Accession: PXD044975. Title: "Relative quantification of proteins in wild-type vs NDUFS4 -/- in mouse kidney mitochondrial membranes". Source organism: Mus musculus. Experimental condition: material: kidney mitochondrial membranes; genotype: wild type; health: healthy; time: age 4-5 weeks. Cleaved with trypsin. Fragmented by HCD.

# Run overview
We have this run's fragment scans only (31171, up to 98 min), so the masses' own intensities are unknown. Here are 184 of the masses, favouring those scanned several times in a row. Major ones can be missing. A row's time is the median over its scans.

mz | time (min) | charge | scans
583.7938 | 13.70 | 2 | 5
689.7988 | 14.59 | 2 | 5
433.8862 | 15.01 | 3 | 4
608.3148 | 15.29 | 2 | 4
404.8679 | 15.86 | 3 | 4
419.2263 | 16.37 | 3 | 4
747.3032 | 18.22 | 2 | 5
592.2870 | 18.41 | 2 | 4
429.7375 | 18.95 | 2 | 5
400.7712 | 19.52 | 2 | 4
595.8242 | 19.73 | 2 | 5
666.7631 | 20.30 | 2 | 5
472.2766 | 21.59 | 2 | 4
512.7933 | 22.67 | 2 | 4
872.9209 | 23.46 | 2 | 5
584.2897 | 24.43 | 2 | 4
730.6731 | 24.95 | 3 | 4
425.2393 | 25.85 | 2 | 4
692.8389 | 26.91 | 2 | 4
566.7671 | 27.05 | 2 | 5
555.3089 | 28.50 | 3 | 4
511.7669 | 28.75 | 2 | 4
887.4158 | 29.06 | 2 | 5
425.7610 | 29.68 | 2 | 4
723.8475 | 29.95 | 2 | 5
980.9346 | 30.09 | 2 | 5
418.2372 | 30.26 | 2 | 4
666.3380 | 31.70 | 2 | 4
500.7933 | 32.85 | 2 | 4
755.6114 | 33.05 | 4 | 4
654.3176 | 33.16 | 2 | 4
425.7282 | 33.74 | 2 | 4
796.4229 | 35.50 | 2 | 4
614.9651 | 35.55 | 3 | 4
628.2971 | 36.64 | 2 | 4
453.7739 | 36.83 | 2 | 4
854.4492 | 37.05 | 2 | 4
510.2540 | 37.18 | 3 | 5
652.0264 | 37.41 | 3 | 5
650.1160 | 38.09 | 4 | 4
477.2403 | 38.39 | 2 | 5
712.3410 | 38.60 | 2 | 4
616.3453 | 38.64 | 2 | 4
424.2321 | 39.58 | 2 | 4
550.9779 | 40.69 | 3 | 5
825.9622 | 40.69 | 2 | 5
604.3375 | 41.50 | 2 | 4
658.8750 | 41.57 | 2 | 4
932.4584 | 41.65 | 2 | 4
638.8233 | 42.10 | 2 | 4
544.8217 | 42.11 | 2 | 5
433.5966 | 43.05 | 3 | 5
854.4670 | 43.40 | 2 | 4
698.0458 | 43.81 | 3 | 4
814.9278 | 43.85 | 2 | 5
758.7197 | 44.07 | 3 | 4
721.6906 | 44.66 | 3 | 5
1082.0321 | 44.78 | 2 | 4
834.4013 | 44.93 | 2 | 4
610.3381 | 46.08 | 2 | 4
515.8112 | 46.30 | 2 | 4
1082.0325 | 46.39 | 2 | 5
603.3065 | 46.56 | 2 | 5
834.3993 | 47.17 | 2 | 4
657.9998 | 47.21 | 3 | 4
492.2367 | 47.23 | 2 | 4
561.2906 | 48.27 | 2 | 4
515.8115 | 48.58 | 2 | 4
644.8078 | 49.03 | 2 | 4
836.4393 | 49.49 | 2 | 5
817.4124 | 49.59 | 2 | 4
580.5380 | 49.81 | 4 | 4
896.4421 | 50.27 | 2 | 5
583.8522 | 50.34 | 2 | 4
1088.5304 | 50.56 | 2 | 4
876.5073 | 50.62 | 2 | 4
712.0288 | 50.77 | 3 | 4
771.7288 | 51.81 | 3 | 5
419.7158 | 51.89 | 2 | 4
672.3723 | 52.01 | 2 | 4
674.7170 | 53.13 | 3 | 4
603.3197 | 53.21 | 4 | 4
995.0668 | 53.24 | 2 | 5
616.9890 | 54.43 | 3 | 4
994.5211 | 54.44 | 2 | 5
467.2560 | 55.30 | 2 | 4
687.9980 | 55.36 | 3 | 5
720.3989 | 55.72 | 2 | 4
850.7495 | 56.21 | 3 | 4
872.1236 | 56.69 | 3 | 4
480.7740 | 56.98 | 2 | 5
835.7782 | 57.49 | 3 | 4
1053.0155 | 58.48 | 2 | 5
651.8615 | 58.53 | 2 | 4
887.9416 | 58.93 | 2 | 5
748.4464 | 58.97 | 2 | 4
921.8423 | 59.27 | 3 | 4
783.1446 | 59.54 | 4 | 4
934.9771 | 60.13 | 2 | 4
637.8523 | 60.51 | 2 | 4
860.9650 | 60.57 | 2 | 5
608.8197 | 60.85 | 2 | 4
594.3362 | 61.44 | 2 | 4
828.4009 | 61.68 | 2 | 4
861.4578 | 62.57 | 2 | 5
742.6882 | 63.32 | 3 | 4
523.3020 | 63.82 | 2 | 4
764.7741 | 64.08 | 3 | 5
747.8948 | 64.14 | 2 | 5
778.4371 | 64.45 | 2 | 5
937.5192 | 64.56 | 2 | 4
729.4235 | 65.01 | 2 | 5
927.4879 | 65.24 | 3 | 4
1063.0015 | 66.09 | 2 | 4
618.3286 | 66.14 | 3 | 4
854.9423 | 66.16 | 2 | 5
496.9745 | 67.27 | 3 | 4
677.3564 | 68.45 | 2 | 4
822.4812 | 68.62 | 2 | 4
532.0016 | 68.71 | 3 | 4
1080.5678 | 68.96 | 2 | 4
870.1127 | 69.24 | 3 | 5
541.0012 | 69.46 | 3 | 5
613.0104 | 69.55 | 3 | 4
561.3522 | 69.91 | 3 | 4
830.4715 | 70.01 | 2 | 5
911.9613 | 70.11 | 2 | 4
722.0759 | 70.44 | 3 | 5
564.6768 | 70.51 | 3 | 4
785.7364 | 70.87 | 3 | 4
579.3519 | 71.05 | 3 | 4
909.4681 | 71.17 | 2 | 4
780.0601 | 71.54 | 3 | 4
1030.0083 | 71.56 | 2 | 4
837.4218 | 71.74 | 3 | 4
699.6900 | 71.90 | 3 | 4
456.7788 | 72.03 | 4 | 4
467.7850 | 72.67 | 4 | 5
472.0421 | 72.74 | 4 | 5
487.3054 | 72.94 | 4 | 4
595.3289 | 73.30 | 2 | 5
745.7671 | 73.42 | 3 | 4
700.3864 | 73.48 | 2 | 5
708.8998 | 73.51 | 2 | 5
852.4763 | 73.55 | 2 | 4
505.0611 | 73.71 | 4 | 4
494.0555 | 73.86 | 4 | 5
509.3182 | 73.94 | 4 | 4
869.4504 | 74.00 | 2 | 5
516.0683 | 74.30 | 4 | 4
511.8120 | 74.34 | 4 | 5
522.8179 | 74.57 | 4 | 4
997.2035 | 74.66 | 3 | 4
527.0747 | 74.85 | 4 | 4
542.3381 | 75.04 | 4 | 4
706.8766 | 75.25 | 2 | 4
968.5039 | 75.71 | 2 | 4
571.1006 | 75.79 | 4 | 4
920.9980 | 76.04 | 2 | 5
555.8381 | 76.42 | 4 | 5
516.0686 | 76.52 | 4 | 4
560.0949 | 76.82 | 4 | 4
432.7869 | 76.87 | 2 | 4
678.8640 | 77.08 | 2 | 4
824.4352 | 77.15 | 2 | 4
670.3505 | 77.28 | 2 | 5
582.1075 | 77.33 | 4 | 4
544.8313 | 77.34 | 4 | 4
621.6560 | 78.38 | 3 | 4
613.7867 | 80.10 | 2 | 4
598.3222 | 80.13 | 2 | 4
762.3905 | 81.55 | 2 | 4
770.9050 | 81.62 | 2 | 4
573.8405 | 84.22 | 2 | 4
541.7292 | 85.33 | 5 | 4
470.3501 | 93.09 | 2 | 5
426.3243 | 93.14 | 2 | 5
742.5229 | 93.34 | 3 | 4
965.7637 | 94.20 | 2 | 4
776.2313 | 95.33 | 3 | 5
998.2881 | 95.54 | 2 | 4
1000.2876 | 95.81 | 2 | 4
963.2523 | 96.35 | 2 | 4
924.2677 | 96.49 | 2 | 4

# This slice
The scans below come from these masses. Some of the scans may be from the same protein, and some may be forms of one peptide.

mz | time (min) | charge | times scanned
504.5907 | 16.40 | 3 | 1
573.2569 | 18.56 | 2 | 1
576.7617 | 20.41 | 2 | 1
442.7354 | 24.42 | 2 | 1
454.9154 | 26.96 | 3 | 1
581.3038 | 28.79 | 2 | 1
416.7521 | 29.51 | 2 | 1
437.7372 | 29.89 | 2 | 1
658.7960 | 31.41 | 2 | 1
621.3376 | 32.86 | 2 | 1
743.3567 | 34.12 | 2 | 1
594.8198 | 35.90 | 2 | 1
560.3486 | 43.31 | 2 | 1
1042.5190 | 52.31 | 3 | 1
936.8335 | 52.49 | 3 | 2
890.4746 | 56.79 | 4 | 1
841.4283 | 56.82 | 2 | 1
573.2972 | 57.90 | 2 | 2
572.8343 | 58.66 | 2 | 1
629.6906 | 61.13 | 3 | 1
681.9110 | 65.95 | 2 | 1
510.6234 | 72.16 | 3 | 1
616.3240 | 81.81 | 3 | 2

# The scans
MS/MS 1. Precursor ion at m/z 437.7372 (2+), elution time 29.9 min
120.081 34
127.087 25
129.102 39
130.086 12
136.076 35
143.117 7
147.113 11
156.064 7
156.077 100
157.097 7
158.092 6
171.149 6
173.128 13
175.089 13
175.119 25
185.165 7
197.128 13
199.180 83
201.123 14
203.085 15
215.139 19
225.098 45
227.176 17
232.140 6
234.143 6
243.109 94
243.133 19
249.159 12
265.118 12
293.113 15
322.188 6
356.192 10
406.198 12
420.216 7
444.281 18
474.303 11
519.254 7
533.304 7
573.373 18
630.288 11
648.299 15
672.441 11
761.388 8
Candidates, best first: {"ILEYISH": "near certain, 99%"}
Source protein: Endoribonuclease LACTB2 (Lactb2, Q99KR3)
Marked peaks:
  156.077 y1
  243.109 y2
  199.180 a2
  225.098 y2-H2O
  136.076 Y immonium
  243.133 int. LE
  215.139 int. LE-CO
  227.176 b2
  293.113 int. EY
  648.299 y5
  201.123 int. IS
  173.128 int. IS-CO
  265.118 int. EY-CO
  406.198 int. LEY
  630.288 y5-H2O
  356.192 y3
  761.388 y6
  519.254 y4

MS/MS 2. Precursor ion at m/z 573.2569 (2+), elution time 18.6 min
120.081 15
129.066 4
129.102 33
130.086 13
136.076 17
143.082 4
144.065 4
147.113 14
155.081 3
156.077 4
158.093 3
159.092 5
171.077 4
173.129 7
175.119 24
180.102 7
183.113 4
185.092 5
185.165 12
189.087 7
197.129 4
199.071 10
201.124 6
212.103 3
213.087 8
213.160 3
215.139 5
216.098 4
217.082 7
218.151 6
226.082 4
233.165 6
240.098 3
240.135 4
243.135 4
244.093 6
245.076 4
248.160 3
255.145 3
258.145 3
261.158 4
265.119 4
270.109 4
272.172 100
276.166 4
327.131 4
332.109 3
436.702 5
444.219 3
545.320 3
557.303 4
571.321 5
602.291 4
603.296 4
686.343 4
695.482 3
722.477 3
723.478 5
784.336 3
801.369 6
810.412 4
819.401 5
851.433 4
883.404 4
Candidates, best first: {"DTQDELGDPR": "near certain, 99%"}
Source protein: Alpha-2-macroglobulin receptor-associated protein (Lrpap1, P55302)
Marked peaks:
  272.172 y2
  175.119 y1
  199.071 b2-H2O
  217.082 b2
  189.087 a2
  801.369 y7
  327.131 b3-H2O
  557.303 y5
  270.109 int. GDP
  686.343 y6
  784.336 y7-NH3
  444.219 y4
  158.093 y1-NH3
  255.145 y2-NH3

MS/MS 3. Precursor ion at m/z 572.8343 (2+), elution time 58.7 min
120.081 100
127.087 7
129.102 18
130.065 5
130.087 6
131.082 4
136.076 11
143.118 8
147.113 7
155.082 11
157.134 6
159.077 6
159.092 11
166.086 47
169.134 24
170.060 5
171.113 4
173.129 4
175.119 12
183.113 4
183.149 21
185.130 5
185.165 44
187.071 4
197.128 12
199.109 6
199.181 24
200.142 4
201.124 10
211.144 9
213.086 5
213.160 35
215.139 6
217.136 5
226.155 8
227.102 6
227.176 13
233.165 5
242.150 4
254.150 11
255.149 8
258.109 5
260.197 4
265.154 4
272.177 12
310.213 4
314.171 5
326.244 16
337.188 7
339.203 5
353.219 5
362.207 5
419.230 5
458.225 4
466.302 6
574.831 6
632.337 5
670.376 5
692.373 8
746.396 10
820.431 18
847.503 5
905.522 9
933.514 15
Candidates, best first: {"VIIISAEGPVF": "near certain, 99%"}
Source protein: Enoyl-CoA hydratase domain-containing protein 3, mitochondrial (Echdc3, Q9D7J9)
Marked peaks:
  120.081 F immonium
  166.086 y1
  185.165 a2
  213.160 b2
  326.244 b3
  254.150 int. GPV
  258.109 int. AEG
  419.230 y4
  362.207 y3
  265.154 y2

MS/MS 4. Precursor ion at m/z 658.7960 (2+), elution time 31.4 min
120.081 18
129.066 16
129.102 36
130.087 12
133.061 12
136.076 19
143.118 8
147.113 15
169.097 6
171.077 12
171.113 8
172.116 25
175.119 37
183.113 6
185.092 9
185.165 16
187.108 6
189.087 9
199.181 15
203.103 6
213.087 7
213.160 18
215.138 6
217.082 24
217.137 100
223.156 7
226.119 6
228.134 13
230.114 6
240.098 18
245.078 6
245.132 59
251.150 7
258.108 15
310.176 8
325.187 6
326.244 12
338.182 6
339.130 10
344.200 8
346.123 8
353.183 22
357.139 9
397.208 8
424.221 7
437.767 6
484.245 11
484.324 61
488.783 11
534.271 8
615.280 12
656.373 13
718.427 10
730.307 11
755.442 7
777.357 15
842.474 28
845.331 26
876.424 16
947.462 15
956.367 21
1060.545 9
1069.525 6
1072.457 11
Candidates, best first: {"MLVQN(+0.98)DMSSYK": "near certain, 99%"}
Source protein: Acyl-coenzyme A synthetase ACSM3, mitochondrial (Acsm3, Q3UNX5)
Marked peaks:
  217.137 a2
  245.132 b2
  129.102 y1-H2O
  845.331 y7
  956.367 y8-NH3
  136.076 Y immonium
  147.113 y1
  615.280 y5
  130.087 y1-NH3
  730.307 y6
  1072.457 y9
  484.245 y4
  310.176 y2
  397.208 y3
  344.200 b3

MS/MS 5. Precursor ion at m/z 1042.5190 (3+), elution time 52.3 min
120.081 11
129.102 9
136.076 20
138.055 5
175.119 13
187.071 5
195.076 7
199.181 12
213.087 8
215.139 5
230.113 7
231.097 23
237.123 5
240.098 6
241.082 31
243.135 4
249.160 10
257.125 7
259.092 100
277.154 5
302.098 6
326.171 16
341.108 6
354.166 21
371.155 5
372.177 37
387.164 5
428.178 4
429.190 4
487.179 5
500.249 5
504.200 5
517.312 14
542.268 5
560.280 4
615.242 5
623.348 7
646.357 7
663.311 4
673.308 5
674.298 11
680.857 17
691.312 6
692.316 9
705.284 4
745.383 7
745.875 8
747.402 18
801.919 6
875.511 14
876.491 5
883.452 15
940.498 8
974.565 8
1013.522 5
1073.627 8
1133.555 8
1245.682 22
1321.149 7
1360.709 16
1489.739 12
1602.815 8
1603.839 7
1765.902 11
Candidates, best first: {"EEIIGNGEQQFIYIEN(+0.98)GDVVKTEGATLR as its M+2 isotope": "very likely, 90%"}
Source protein: Endoribonuclease LACTB2 (Lactb2, Q99KR3)
Marked peaks:
  259.092 b2
  372.177 b3
  241.082 b2-H2O
  231.097 a2
  1245.682 y12
  354.166 b3-H2O
  136.076 Y immonium
  747.402 y7
  680.857 y13^2
  1360.709 y13
  883.452 y16^2
  517.312 y5
  175.119 y1
  1489.739 y14
  1765.902 y16
  120.081 F immonium
  249.160 int. IY-CO
  974.565 y9
  1602.815 y15
  1073.627 y10
  230.113 int. GAT
  257.125 int. QQ
  646.357 y6
  623.348 y12^2
  745.383 y14^2
  801.919 y15^2
  302.098 int. EN(+0.98)G
  1013.522 y18^2
  215.139 int. TL
  277.154 int. IY
  187.071 int. GE
  243.135 int. EI

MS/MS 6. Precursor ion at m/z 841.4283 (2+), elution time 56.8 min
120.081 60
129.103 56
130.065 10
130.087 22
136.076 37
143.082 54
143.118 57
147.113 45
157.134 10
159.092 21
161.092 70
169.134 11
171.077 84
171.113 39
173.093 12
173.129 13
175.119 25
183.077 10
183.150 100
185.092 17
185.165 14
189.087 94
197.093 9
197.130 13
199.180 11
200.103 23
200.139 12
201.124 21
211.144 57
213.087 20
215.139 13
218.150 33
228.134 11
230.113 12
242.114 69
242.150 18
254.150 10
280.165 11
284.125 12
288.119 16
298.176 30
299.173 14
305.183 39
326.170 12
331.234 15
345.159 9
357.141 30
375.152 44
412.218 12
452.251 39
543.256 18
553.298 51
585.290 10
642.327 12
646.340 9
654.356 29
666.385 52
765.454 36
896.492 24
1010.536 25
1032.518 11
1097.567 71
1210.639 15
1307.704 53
Candidates, best first: {"STADPLSNMVLTFSAK": "near certain, 99%"}
Source protein: NADH dehydrogenase [ubiquinone] iron-sulfur protein 4, mitochondrial (Ndufs4, Q9CXZ1)
Marked peaks:
  183.150 int. PL-CO
  189.087 b2
  171.077 b2-H2O
  1097.567 y10
  161.092 a2
  242.114 b3-H2O
  120.081 F immonium
  211.144 int. PL
  129.103 y1-H2O
  1307.704 y12
  666.385 y6
  553.298 y5
  147.113 y1
  375.152 b4
  452.251 y4
  305.183 y3
  765.454 y7
  218.150 y2
  298.176 int. PLS
  357.141 b4-H2O
  654.356 y12^2
  1010.536 y9
  896.492 y8
  130.087 y1-NH3
  201.124 y2-NH3
  213.087 int. DP
  185.092 int. DP-CO
  288.119 int. TAD
  197.130 int. LT-H2O
  215.139 int. LT
  642.327 int. PLSNMV
  200.139 y2-H2O
  284.125 int. ADP
  326.170 int. DPL
  412.218 int. PLSN
  173.093 int. TA
  280.165 int. PLS-H2O
  585.290 b6
  345.159 int. NMV

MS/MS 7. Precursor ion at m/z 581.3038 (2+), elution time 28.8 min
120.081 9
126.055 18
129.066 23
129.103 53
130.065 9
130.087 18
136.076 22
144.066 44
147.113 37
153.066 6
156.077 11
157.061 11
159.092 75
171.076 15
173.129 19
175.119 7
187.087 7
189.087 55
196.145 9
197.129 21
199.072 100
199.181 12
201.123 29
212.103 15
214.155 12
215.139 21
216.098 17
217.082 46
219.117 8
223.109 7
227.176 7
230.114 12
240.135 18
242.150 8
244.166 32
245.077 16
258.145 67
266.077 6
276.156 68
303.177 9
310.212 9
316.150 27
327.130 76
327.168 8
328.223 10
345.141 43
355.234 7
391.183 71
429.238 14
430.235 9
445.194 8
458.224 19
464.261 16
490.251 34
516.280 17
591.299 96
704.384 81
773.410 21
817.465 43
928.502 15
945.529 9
Candidates, best first: {"DTQLITVDEK": "near certain, 99%"}
Source protein: NADH dehydrogenase [ubiquinone] iron-sulfur protein 4, mitochondrial (Ndufs4, Q9CXZ1)
Marked peaks:
  199.072 b2-H2O
  591.299 y5
  704.384 y6
  327.130 b3-H2O
  391.183 y3
  276.156 y2
  258.145 y2-H2O
  189.087 a2
  129.103 y1-H2O
  217.082 b2
  817.465 y7
  345.141 b3
  147.113 y1
  490.251 y4
  201.123 int. TV
  316.150 int. TVD
  215.139 int. IT
  197.129 int. IT-H2O
  173.129 int. TV-CO
  458.224 b4
  130.087 y1-NH3
  464.261 y8-H2O^2
  245.077 int. DE
  212.103 int. TQ-H2O
  928.502 y8-NH3
  429.238 int. ITVD
  199.181 int. LI-CO
  214.155 int. QL-CO
  230.114 int. TQ
  328.223 int. LIT
  310.212 int. LIT-H2O
  945.529 y8
  242.150 int. QL
  445.194 int. TVDE
  355.234 int. QLI
  227.176 int. LI

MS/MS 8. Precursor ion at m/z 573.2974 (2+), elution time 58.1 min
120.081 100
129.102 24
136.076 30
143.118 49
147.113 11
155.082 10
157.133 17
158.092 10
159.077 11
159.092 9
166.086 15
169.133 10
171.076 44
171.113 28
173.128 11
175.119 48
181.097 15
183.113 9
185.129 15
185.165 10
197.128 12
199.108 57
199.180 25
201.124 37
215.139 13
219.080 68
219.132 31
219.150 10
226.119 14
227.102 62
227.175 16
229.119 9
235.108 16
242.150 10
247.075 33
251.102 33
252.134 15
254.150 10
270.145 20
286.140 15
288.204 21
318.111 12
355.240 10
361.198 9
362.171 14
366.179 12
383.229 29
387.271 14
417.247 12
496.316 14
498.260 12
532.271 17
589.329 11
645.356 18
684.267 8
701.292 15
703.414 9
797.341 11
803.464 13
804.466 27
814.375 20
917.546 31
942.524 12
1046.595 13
Candidates, best first: {"DMANPTALLLS": "near certain, 99%"}
Source protein: Isocitrate dehydrogenase [NAD] subunit alpha, mitochondrial (Idh3a, Q9D6R2)
Marked peaks:
  219.080 a2
  201.124 y2-H2O
  247.075 b2
  219.132 y2
  814.375 b8
  701.292 b7
  318.111 b3
  797.341 b8-NH3
  684.267 b7-NH3

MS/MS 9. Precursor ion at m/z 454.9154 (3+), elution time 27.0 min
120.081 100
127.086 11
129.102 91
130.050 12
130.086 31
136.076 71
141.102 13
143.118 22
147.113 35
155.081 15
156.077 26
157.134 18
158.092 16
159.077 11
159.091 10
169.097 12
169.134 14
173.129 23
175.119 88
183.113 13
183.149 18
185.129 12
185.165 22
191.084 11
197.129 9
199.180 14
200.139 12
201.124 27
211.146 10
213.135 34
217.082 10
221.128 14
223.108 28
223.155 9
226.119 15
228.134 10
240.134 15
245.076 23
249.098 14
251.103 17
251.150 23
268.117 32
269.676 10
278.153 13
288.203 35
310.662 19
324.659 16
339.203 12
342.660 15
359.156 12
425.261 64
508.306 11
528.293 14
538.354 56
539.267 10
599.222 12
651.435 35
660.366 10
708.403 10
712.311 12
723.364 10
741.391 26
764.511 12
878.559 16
Candidates, best first: {"M(+15.99)AEHNLLLHLR": "near certain, 99%"}
Source protein: Endoribonuclease LACTB2 (Lactb2, Q99KR3)
Marked peaks:
  175.119 y1
  425.261 y3
  538.354 y4
  288.203 y2
  651.435 y5
  213.135 y3^2
  878.559 y7
  158.092 y1-NH3
  155.081 b2-CH4SO
  599.222 b5
  712.311 b6
  764.511 y6
  191.084 a2
  508.306 y8^2
  269.676 y4^2

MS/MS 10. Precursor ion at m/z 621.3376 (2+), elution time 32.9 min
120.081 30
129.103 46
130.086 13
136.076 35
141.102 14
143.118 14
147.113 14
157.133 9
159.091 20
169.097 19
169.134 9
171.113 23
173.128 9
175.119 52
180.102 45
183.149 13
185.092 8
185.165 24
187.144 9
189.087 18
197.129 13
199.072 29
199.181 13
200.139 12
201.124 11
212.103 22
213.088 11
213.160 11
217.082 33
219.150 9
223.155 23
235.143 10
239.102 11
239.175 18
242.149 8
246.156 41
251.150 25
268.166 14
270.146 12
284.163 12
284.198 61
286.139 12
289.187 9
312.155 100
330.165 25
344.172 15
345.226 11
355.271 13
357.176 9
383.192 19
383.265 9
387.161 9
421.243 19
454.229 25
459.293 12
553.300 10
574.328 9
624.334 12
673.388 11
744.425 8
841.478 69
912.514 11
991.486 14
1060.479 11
Candidates, best first: {"DTLAPAVDAVAAK": "near certain, 99%"}
Source protein: Acyl-coenzyme A synthetase ACSM3, mitochondrial (Acsm3, Q3UNX5)
Marked peaks:
  312.155 b3-H2O
  841.478 y9
  129.103 y1-H2O
  217.082 b2
  199.072 b2-H2O
  330.165 b3
  454.229 int. PAVDA
  421.243 y9^2
  383.192 b4-H2O
  189.087 a2
  147.113 y1
  268.166 int. PAV
  130.086 y1-NH3
  459.293 y5
  200.139 y2-H2O
  286.139 int. AVD
  912.514 y10
  201.124 y2-NH3
  673.388 y7
  553.300 int. PAVDAV
  289.187 y3
  357.176 int. AVDA
  744.425 y8
  242.149 int. AVA

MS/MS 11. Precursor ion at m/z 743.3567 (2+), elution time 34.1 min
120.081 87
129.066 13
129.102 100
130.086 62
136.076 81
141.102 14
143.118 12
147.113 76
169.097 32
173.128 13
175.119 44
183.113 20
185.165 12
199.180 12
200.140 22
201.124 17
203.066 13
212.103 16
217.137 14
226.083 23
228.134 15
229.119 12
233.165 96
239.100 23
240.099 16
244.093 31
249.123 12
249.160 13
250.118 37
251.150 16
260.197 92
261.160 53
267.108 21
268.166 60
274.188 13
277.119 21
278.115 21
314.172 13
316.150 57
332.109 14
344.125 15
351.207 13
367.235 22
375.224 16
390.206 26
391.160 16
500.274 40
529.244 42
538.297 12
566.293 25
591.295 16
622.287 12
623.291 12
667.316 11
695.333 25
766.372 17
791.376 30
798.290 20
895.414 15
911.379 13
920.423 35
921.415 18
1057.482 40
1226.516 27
Candidates, best first: {"SDILHEAESEDLK": "near certain, 99%"}
Source protein: Enoyl-CoA hydratase domain-containing protein 3, mitochondrial (Echdc3, Q9D7J9)
Marked peaks:
  129.102 y1-H2O
  260.197 y2
  147.113 y1
  130.086 y1-NH3
  316.150 b3
  529.244 y9^2
  1057.482 y9
  920.423 y8
  791.376 y7
  1226.516 b11
  566.293 b5
  695.333 b6
  766.372 b7
  591.295 y5
  375.224 y3
  895.414 b8
  332.109 int. SED
  203.066 b2
  538.297 a5

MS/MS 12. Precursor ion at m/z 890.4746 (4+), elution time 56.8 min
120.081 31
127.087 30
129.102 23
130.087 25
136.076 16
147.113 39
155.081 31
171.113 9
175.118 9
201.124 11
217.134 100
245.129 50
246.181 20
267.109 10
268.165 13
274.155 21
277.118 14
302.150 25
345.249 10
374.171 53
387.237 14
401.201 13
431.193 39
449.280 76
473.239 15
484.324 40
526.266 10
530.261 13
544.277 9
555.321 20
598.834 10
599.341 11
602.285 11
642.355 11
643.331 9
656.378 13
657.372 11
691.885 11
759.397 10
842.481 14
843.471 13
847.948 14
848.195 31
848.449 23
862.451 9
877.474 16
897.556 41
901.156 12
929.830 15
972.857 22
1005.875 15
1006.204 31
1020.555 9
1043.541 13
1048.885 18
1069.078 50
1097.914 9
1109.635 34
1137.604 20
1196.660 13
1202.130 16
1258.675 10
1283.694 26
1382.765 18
Candidates, best first: {"IGPFEVESALIEHPSIAESAVVSSPDPIRGEVVK": "near certain, 99%"}
Source protein: Acyl-coenzyme A synthetase ACSM3, mitochondrial (Acsm3, Q3UNX5)
Marked peaks:
  217.134 int. PF-CO
  449.280 y8^2
  374.171 int. PFE
  245.129 int. PF
  1069.078 y21^2
  897.556 y8
  147.113 y1
  431.193 int. GPFE
  1109.635 y10
  848.195 y32^4 isotope
  155.081 int. GP
  120.081 F immonium
  1006.204 y29^3 isotope
  127.087 int. GP-CO
  1283.694 y12
  130.087 y1-NH3
  302.150 int. GPF
  848.449 y32^4 2nd isotope
  129.102 y1-H2O
  972.857 y28^3
  555.321 y10^2
  1137.604 y22^2
  246.181 y2
  1048.885 y30^3
  1382.765 y13
  1202.130 y23^2
  1005.875 y29^3
  473.239 int. PFEV
  929.830 y27^3
  277.118 int. FE
  847.948 y32^4
  401.201 int. ESAL
  1043.541 b10
  268.165 b3
  1196.660 y11
  201.124 int. SI
  599.341 y11^2 isotope
  642.355 y12^2
  691.885 y13^2
  602.285 int. PFEVE
  1258.675 y24^2
  598.834 y11^2
  526.266 b5-H2O
  345.249 y3
  267.109 int. EH
  544.277 b5
  171.113 b2
  1020.555 y20^2
  1097.914 y31^3

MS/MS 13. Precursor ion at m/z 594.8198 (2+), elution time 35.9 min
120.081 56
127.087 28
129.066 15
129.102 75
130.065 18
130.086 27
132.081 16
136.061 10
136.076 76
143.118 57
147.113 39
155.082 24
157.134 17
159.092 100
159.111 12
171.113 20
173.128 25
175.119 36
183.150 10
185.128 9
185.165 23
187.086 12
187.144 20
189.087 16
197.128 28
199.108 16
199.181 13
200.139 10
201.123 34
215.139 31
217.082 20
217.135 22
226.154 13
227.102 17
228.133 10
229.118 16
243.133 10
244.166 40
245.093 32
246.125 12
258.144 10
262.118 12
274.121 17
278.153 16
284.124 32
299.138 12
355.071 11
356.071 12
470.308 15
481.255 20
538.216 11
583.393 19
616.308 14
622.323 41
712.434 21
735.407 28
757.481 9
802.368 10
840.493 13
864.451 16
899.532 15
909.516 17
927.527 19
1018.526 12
Candidates, best first: {"GIGPEISASVMK": "near certain, 99%"}
Source protein: Isocitrate dehydrogenase [NAD] subunit alpha, mitochondrial (Idh3a, Q9D6R2)
Marked peaks:
  129.102 y1-H2O
  143.118 a2
  622.323 y6
  147.113 y1
  284.124 int. GPE
  735.407 y7
  130.086 y1-NH3
  171.113 b2
  481.255 y9^2
  278.153 y2
  864.451 y8
  1018.526 y10
  200.139 a3
  228.133 b3
  258.144 int. ASV

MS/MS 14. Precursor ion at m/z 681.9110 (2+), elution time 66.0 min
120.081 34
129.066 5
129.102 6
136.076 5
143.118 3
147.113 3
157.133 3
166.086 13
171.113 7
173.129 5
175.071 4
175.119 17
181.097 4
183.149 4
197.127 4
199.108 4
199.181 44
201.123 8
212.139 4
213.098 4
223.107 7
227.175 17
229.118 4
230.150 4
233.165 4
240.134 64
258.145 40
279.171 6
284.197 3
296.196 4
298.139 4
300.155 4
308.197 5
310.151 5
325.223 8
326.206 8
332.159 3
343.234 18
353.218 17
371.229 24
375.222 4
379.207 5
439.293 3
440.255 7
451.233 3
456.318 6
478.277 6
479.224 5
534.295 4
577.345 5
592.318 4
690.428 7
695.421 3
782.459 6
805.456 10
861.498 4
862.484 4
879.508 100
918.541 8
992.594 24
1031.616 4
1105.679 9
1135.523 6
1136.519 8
Candidates, best first: {"GSIILPSFFILR": "near certain, 99%"}
Source protein: Solute carrier organic anion transporter family member 1A6 (Slco1a6, Q99J94)
Marked peaks:
  879.508 y7
  240.134 b3-H2O
  199.181 int. II-CO
  258.145 b3
  120.081 F immonium
  371.229 b4
  992.594 y8
  343.234 a4
  353.218 b4-H2O
  175.119 y1
  227.175 int. II
  1105.679 y9
  201.123 int. SI
  440.255 y7^2
  782.459 y6
  173.129 int. SI-CO
  862.484 y7-NH3
  230.150 a3
  861.498 y7-H2O
  695.421 y5
  332.159 int. PSF

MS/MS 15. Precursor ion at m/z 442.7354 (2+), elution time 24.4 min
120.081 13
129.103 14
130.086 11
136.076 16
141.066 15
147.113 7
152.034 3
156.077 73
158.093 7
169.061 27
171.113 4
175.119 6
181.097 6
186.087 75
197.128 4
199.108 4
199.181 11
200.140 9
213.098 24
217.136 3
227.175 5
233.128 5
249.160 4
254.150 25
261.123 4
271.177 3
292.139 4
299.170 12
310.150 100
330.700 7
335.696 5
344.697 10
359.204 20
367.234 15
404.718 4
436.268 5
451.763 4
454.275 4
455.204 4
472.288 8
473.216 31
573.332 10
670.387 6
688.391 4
Candidates, best first: {"ANIIYPGH": "near certain, 99%"}
Source protein: Endoribonuclease LACTB2 (Lactb2, Q99KR3)
Marked peaks:
  310.150 y3
  186.087 b2
  156.077 y1
  473.216 y4
  169.061 b2-NH3
  213.098 y2
  136.076 Y immonium
  299.170 b3
  199.181 int. II-CO
  158.093 a2
  227.175 int. II
  233.128 int. YP-CO
  292.139 y3-H2O
  261.123 int. YP
  455.204 y4-H2O
  271.177 a3

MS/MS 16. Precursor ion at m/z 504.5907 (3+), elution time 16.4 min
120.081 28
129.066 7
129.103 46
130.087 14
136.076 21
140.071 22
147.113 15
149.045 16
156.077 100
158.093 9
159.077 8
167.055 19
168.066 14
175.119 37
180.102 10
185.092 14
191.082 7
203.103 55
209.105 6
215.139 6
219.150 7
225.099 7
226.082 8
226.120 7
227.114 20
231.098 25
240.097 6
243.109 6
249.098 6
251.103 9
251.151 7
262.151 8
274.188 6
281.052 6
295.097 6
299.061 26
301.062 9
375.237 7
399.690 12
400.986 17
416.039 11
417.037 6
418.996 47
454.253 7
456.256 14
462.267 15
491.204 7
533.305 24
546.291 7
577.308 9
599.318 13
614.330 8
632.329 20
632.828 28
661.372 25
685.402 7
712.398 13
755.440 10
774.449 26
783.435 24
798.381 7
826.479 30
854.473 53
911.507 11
Candidates, best first: {"TEQNQHLQASLSR": "near certain, 99%"}
Source protein: Hydroxyproline dehydrogenase (Prodh2, Q8VCZ9)
Marked peaks:
  203.103 a2
  175.119 y1
  632.828 y11-NH3^2
  774.449 y7
  231.098 b2
  533.305 y5
  632.329 y11-H2O^2
  462.267 y4
  456.256 y8^2
  911.507 y8
  158.093 y1-NH3
  577.308 y10^2
  262.151 y2
  375.237 y3

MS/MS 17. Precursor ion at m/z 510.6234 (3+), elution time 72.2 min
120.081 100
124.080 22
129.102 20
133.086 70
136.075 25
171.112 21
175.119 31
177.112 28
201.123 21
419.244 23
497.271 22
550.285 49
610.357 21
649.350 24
Candidates, best first: {"NPTALLLSAVMMLR": "very likely, 90%"}
Source protein: Isocitrate dehydrogenase [NAD] subunit alpha, mitochondrial (Idh3a, Q9D6R2)
Marked peaks:
  550.285 y4
  175.119 y1
  649.350 y5
  419.244 y3
  497.271 b5
  610.357 b6

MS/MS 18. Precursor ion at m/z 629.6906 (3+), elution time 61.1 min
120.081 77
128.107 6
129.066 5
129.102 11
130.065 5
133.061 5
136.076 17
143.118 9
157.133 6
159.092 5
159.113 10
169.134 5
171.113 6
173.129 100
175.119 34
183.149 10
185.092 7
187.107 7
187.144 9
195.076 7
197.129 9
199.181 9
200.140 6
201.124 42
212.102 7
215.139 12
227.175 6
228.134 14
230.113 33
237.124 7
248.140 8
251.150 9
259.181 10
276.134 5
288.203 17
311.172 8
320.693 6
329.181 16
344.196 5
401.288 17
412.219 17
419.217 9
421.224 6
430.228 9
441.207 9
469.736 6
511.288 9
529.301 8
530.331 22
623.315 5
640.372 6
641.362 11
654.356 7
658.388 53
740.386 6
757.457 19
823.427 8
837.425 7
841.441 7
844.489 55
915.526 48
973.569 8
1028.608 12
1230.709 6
Candidates, best first: {"TVTQVQTTLASVQELLR": "near certain, 98%"}
Source protein: Peroxisomal membrane protein PEX14 (Pex14, Q9R0A0)
Marked peaks:
  173.129 a2
  844.489 y7
  658.388 y5
  915.526 y8
  201.124 b2
  175.119 y1
  230.113 int. TQ
  530.331 y4
  757.457 y6
  412.219 b4-H2O
  401.288 y3
  288.203 y2
  329.181 int. VTQ
  228.134 int. QV
  1028.608 y9
  215.139 int. TL
  641.362 y5-NH3
  159.113 int. SV-CO
  199.181 int. LL-CO
  511.288 b5-H2O
  187.144 int. TL-CO
  430.228 b4
  197.129 int. TL-H2O
  311.172 int. VTQ-H2O
  529.301 b5
  212.102 int. TQ-H2O
  187.107 int. SV
  841.441 b8-H2O
  640.372 y5-H2O
  227.175 int. LL
  1230.709 y11
  200.140 int. QV-CO
  320.693 y5-H2O^2

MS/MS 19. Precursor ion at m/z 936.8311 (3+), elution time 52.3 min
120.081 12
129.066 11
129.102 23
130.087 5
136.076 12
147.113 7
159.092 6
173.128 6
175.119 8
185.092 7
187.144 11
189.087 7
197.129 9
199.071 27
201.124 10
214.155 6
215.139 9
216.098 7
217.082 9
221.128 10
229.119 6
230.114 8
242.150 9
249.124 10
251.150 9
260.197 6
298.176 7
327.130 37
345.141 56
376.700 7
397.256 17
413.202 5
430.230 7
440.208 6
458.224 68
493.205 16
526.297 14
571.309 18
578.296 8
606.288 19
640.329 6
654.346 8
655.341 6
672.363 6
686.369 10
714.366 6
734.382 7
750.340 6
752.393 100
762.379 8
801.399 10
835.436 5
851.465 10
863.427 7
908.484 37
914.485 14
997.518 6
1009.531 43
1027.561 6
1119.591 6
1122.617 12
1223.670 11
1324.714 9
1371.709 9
Against scan 7, this peptide measures about 1646.88 Da heavier. Shared peaks include scan 7's b2, b3, b4 and y1.
Candidates, best first: {"DTQLITVDEKLDITTLTGVPEEHIK": "near certain, 99%"}
Source protein: NADH dehydrogenase [ubiquinone] iron-sulfur protein 4, mitochondrial (Ndufs4, Q9CXZ1)
Marked peaks:
  752.393 y6
  458.224 b4
  345.141 b3
  1009.531 y9
  908.484 y8
  327.130 b3-H2O
  199.071 b2-H2O
  129.102 y1-H2O
  606.288 int. PEEHI
  571.309 b5
  397.256 y3
  493.205 int. PEEH
  526.297 y4
  1122.617 y10
  187.144 int. IT-CO
  1223.670 y11
  851.465 y7
  201.124 int. TV
  1324.714 y12
  242.150 int. QL
  217.082 b2
  251.150 int. HI
  215.139 int. IT
  1371.709 b12
  197.129 int. VP
  654.346 b6-H2O
  230.114 int. TQ
  147.113 y1
  189.087 a2
  376.700 y6^2
  734.382 y6-H2O
  430.230 a4
  229.119 int. LD
  173.128 int. TV-CO
  655.341 y5
  260.197 y2
  214.155 int. QL-CO
  1119.591 y20^2
  130.087 y1-NH3
  835.436 b15-NH3^2

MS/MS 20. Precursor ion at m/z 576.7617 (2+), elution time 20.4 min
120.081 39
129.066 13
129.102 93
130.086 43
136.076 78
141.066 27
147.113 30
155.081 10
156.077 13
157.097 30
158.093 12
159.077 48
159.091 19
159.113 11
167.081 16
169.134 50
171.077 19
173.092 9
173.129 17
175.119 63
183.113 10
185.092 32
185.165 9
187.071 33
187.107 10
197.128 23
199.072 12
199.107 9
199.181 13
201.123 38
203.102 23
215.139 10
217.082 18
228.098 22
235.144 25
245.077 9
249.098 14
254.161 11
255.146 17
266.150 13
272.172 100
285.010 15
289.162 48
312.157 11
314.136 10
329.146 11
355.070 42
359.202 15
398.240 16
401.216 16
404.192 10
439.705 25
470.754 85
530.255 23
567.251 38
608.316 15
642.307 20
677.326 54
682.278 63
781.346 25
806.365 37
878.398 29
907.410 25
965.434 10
Candidates, best first: {"GSTTEFEEPR": "near certain, 98%"}
Source protein: Alpha-2-macroglobulin receptor-associated protein (Lrpap1, P55302)
Marked peaks:
  272.172 y2
  175.119 y1
  677.326 y5
  120.081 F immonium
  806.365 y6
  907.410 y7
  530.255 y4
  228.098 b3-H2O
  255.146 y2-NH3
  401.216 y3
  158.093 y1-NH3
  329.146 b4-H2O
  254.161 y2-H2O

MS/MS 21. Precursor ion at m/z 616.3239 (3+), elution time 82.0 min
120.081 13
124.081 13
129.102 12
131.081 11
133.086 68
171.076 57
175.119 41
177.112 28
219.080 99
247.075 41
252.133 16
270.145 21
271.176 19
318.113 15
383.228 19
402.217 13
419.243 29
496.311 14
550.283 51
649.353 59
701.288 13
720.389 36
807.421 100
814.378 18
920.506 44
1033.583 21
Relative to scan 17, the neutral mass is about 317.10 Da heavier. The peaks in common include scan 17's y1, y3, y4 and y5. Shifted by that mass: that scan's b5 to 814.378 (b8 here).
Candidates, best first: {"DMANPTALLLSAVMMLR": "near certain, 99%"}
Source protein: Isocitrate dehydrogenase [NAD] subunit alpha, mitochondrial (Idh3a, Q9D6R2)
Marked peaks:
  807.421 y7
  219.080 a2
  649.353 y5
  550.283 y4
  920.506 y8
  175.119 y1
  247.075 b2
  720.389 y6
  419.243 y3
  270.145 int. PTA
  1033.583 y9
  383.228 int. PTAL
  271.176 y2-NH3
  814.378 b8
  252.133 int. PTA-H2O
  318.113 b3
  496.311 int. PTALL
  701.288 b7
  402.217 y3-NH3

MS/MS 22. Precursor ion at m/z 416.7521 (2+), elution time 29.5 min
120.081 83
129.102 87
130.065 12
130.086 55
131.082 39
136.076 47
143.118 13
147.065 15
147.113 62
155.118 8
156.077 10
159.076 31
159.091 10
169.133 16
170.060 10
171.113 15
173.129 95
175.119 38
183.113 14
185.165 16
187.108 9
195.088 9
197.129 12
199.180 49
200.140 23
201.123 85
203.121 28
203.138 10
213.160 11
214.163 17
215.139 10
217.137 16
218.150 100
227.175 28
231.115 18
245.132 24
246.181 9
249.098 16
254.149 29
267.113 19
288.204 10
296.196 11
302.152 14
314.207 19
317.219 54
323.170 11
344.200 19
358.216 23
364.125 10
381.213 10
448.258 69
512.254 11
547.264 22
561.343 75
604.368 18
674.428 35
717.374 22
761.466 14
Candidates, best first: {"ASLLAMVK": "near certain, 98%"}
Source protein: Meiotic recombination protein SPO11 (Spo11, Q9WTK8)
Marked peaks:
  129.102 y1-H2O
  561.343 y5
  448.258 y4
  147.113 y1
  130.086 y1-NH3
  131.082 a2
  674.428 y6
  159.076 b2
  254.149 b3-H2O
  314.207 int. SLL
  302.152 int. AMV
  761.466 y7
  296.196 int. SLL-H2O
  246.181 y2

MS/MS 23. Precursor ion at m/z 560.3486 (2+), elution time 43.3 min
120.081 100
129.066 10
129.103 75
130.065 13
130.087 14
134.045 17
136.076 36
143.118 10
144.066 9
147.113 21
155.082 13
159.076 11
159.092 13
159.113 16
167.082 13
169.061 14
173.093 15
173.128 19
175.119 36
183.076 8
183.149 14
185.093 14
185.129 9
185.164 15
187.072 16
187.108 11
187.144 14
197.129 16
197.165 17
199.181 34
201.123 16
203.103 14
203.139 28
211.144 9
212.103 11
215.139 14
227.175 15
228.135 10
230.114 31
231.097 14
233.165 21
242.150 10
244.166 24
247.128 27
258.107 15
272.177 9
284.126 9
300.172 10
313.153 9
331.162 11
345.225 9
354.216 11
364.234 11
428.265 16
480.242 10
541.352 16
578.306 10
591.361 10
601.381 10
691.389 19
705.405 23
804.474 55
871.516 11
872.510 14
Candidates, best first: {"LIHNLNVILA": "near certain, 99%"}
Source protein: Alpha-2-macroglobulin receptor-associated protein (Lrpap1, P55302)
Marked peaks:
  804.474 b7
  199.181 a2
  203.139 y2
  705.405 b6
  227.175 b2
  364.234 b3
  591.361 b5
  185.129 y2-H2O

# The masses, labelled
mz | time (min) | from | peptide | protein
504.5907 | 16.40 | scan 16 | TEQNQHLQASLSR | Prodh2
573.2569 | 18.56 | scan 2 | DTQDELGDPR | Lrpap1
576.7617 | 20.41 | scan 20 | GSTTEFEEPR | Lrpap1
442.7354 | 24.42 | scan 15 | ANIIYPGH | Lactb2
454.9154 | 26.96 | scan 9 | M(+15.99)AEHNLLLHLR | Lactb2
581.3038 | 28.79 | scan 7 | DTQLITVDEK | Ndufs4
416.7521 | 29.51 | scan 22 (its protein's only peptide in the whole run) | ASLLAMVK | Spo11 (rests on one peptide)
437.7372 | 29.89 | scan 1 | ILEYISH | Lactb2
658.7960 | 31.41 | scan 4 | MLVQN(+0.98)DMSSYK | Acsm3
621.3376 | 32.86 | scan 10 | DTLAPAVDAVAAK | Acsm3
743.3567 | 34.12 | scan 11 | SDILHEAESEDLK | Echdc3
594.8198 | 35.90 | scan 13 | GIGPEISASVMK | Idh3a
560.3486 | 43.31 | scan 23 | LIHNLNVILA | Lrpap1
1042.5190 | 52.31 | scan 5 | EEIIGNGEQQFIYIEN(+0.98)GDVVKTEGATLR as its M+2 isotope | Lactb2
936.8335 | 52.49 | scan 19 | DTQLITVDEKLDITTLTGVPEEHIK | Ndufs4
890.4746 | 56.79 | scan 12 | IGPFEVESALIEHPSIAESAVVSSPDPIRGEVVK | Acsm3
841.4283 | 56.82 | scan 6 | STADPLSNMVLTFSAK | Ndufs4
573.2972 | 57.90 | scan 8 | DMANPTALLLS | Idh3a
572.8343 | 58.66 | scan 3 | VIIISAEGPVF | Echdc3
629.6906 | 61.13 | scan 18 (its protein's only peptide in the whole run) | TVTQVQTTLASVQELLR | Pex14 (rests on one peptide)
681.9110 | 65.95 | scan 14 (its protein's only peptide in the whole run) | GSIILPSFFILR | Slco1a6 (rests on one peptide)
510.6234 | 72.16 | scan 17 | NPTALLLSAVMMLR | Idh3a
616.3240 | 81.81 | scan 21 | DMANPTALLLSAVMMLR | Idh3a

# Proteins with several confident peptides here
- Scans 1, 5, 9 and 15: 4 peptides of Endoribonuclease LACTB2 (Lactb2, Q99KR3). These scans cover residues 111-138, 192-199, 210-216 and 256-266 of its 288 residues.
- Scans 2, 20 and 23: 3 peptides of Alpha-2-macroglobulin receptor-associated protein (Lrpap1, P55302). These scans cover residues 114-123, 144-153 and 250-259 of its 360 residues.
- Scans 3 and 11: 2 peptides of Enoyl-CoA hydratase domain-containing protein 3, mitochondrial (Echdc3, Q9D7J9). These scans cover residues 80-103 of its 300 residues.
- Scans 4, 10 and 12: 3 peptides of Acyl-coenzyme A synthetase ACSM3, mitochondrial (Acsm3, Q3UNX5). These scans cover residues 169-181, 326-336 and 482-515 of its 580 residues.
- Scans 6, 7 and 19: 3 peptides of NADH dehydrogenase [ubiquinone] iron-sulfur protein 4, mitochondrial (Ndufs4, Q9CXZ1). These scans cover residues 49-73 and 116-131 of its 175 residues.
- Scans 8, 13, 17 and 21: 4 peptides of Isocitrate dehydrogenase [NAD] subunit alpha, mitochondrial (Idh3a, Q9D6R2). These scans cover residues 41-52 and 300-316 of its 366 residues.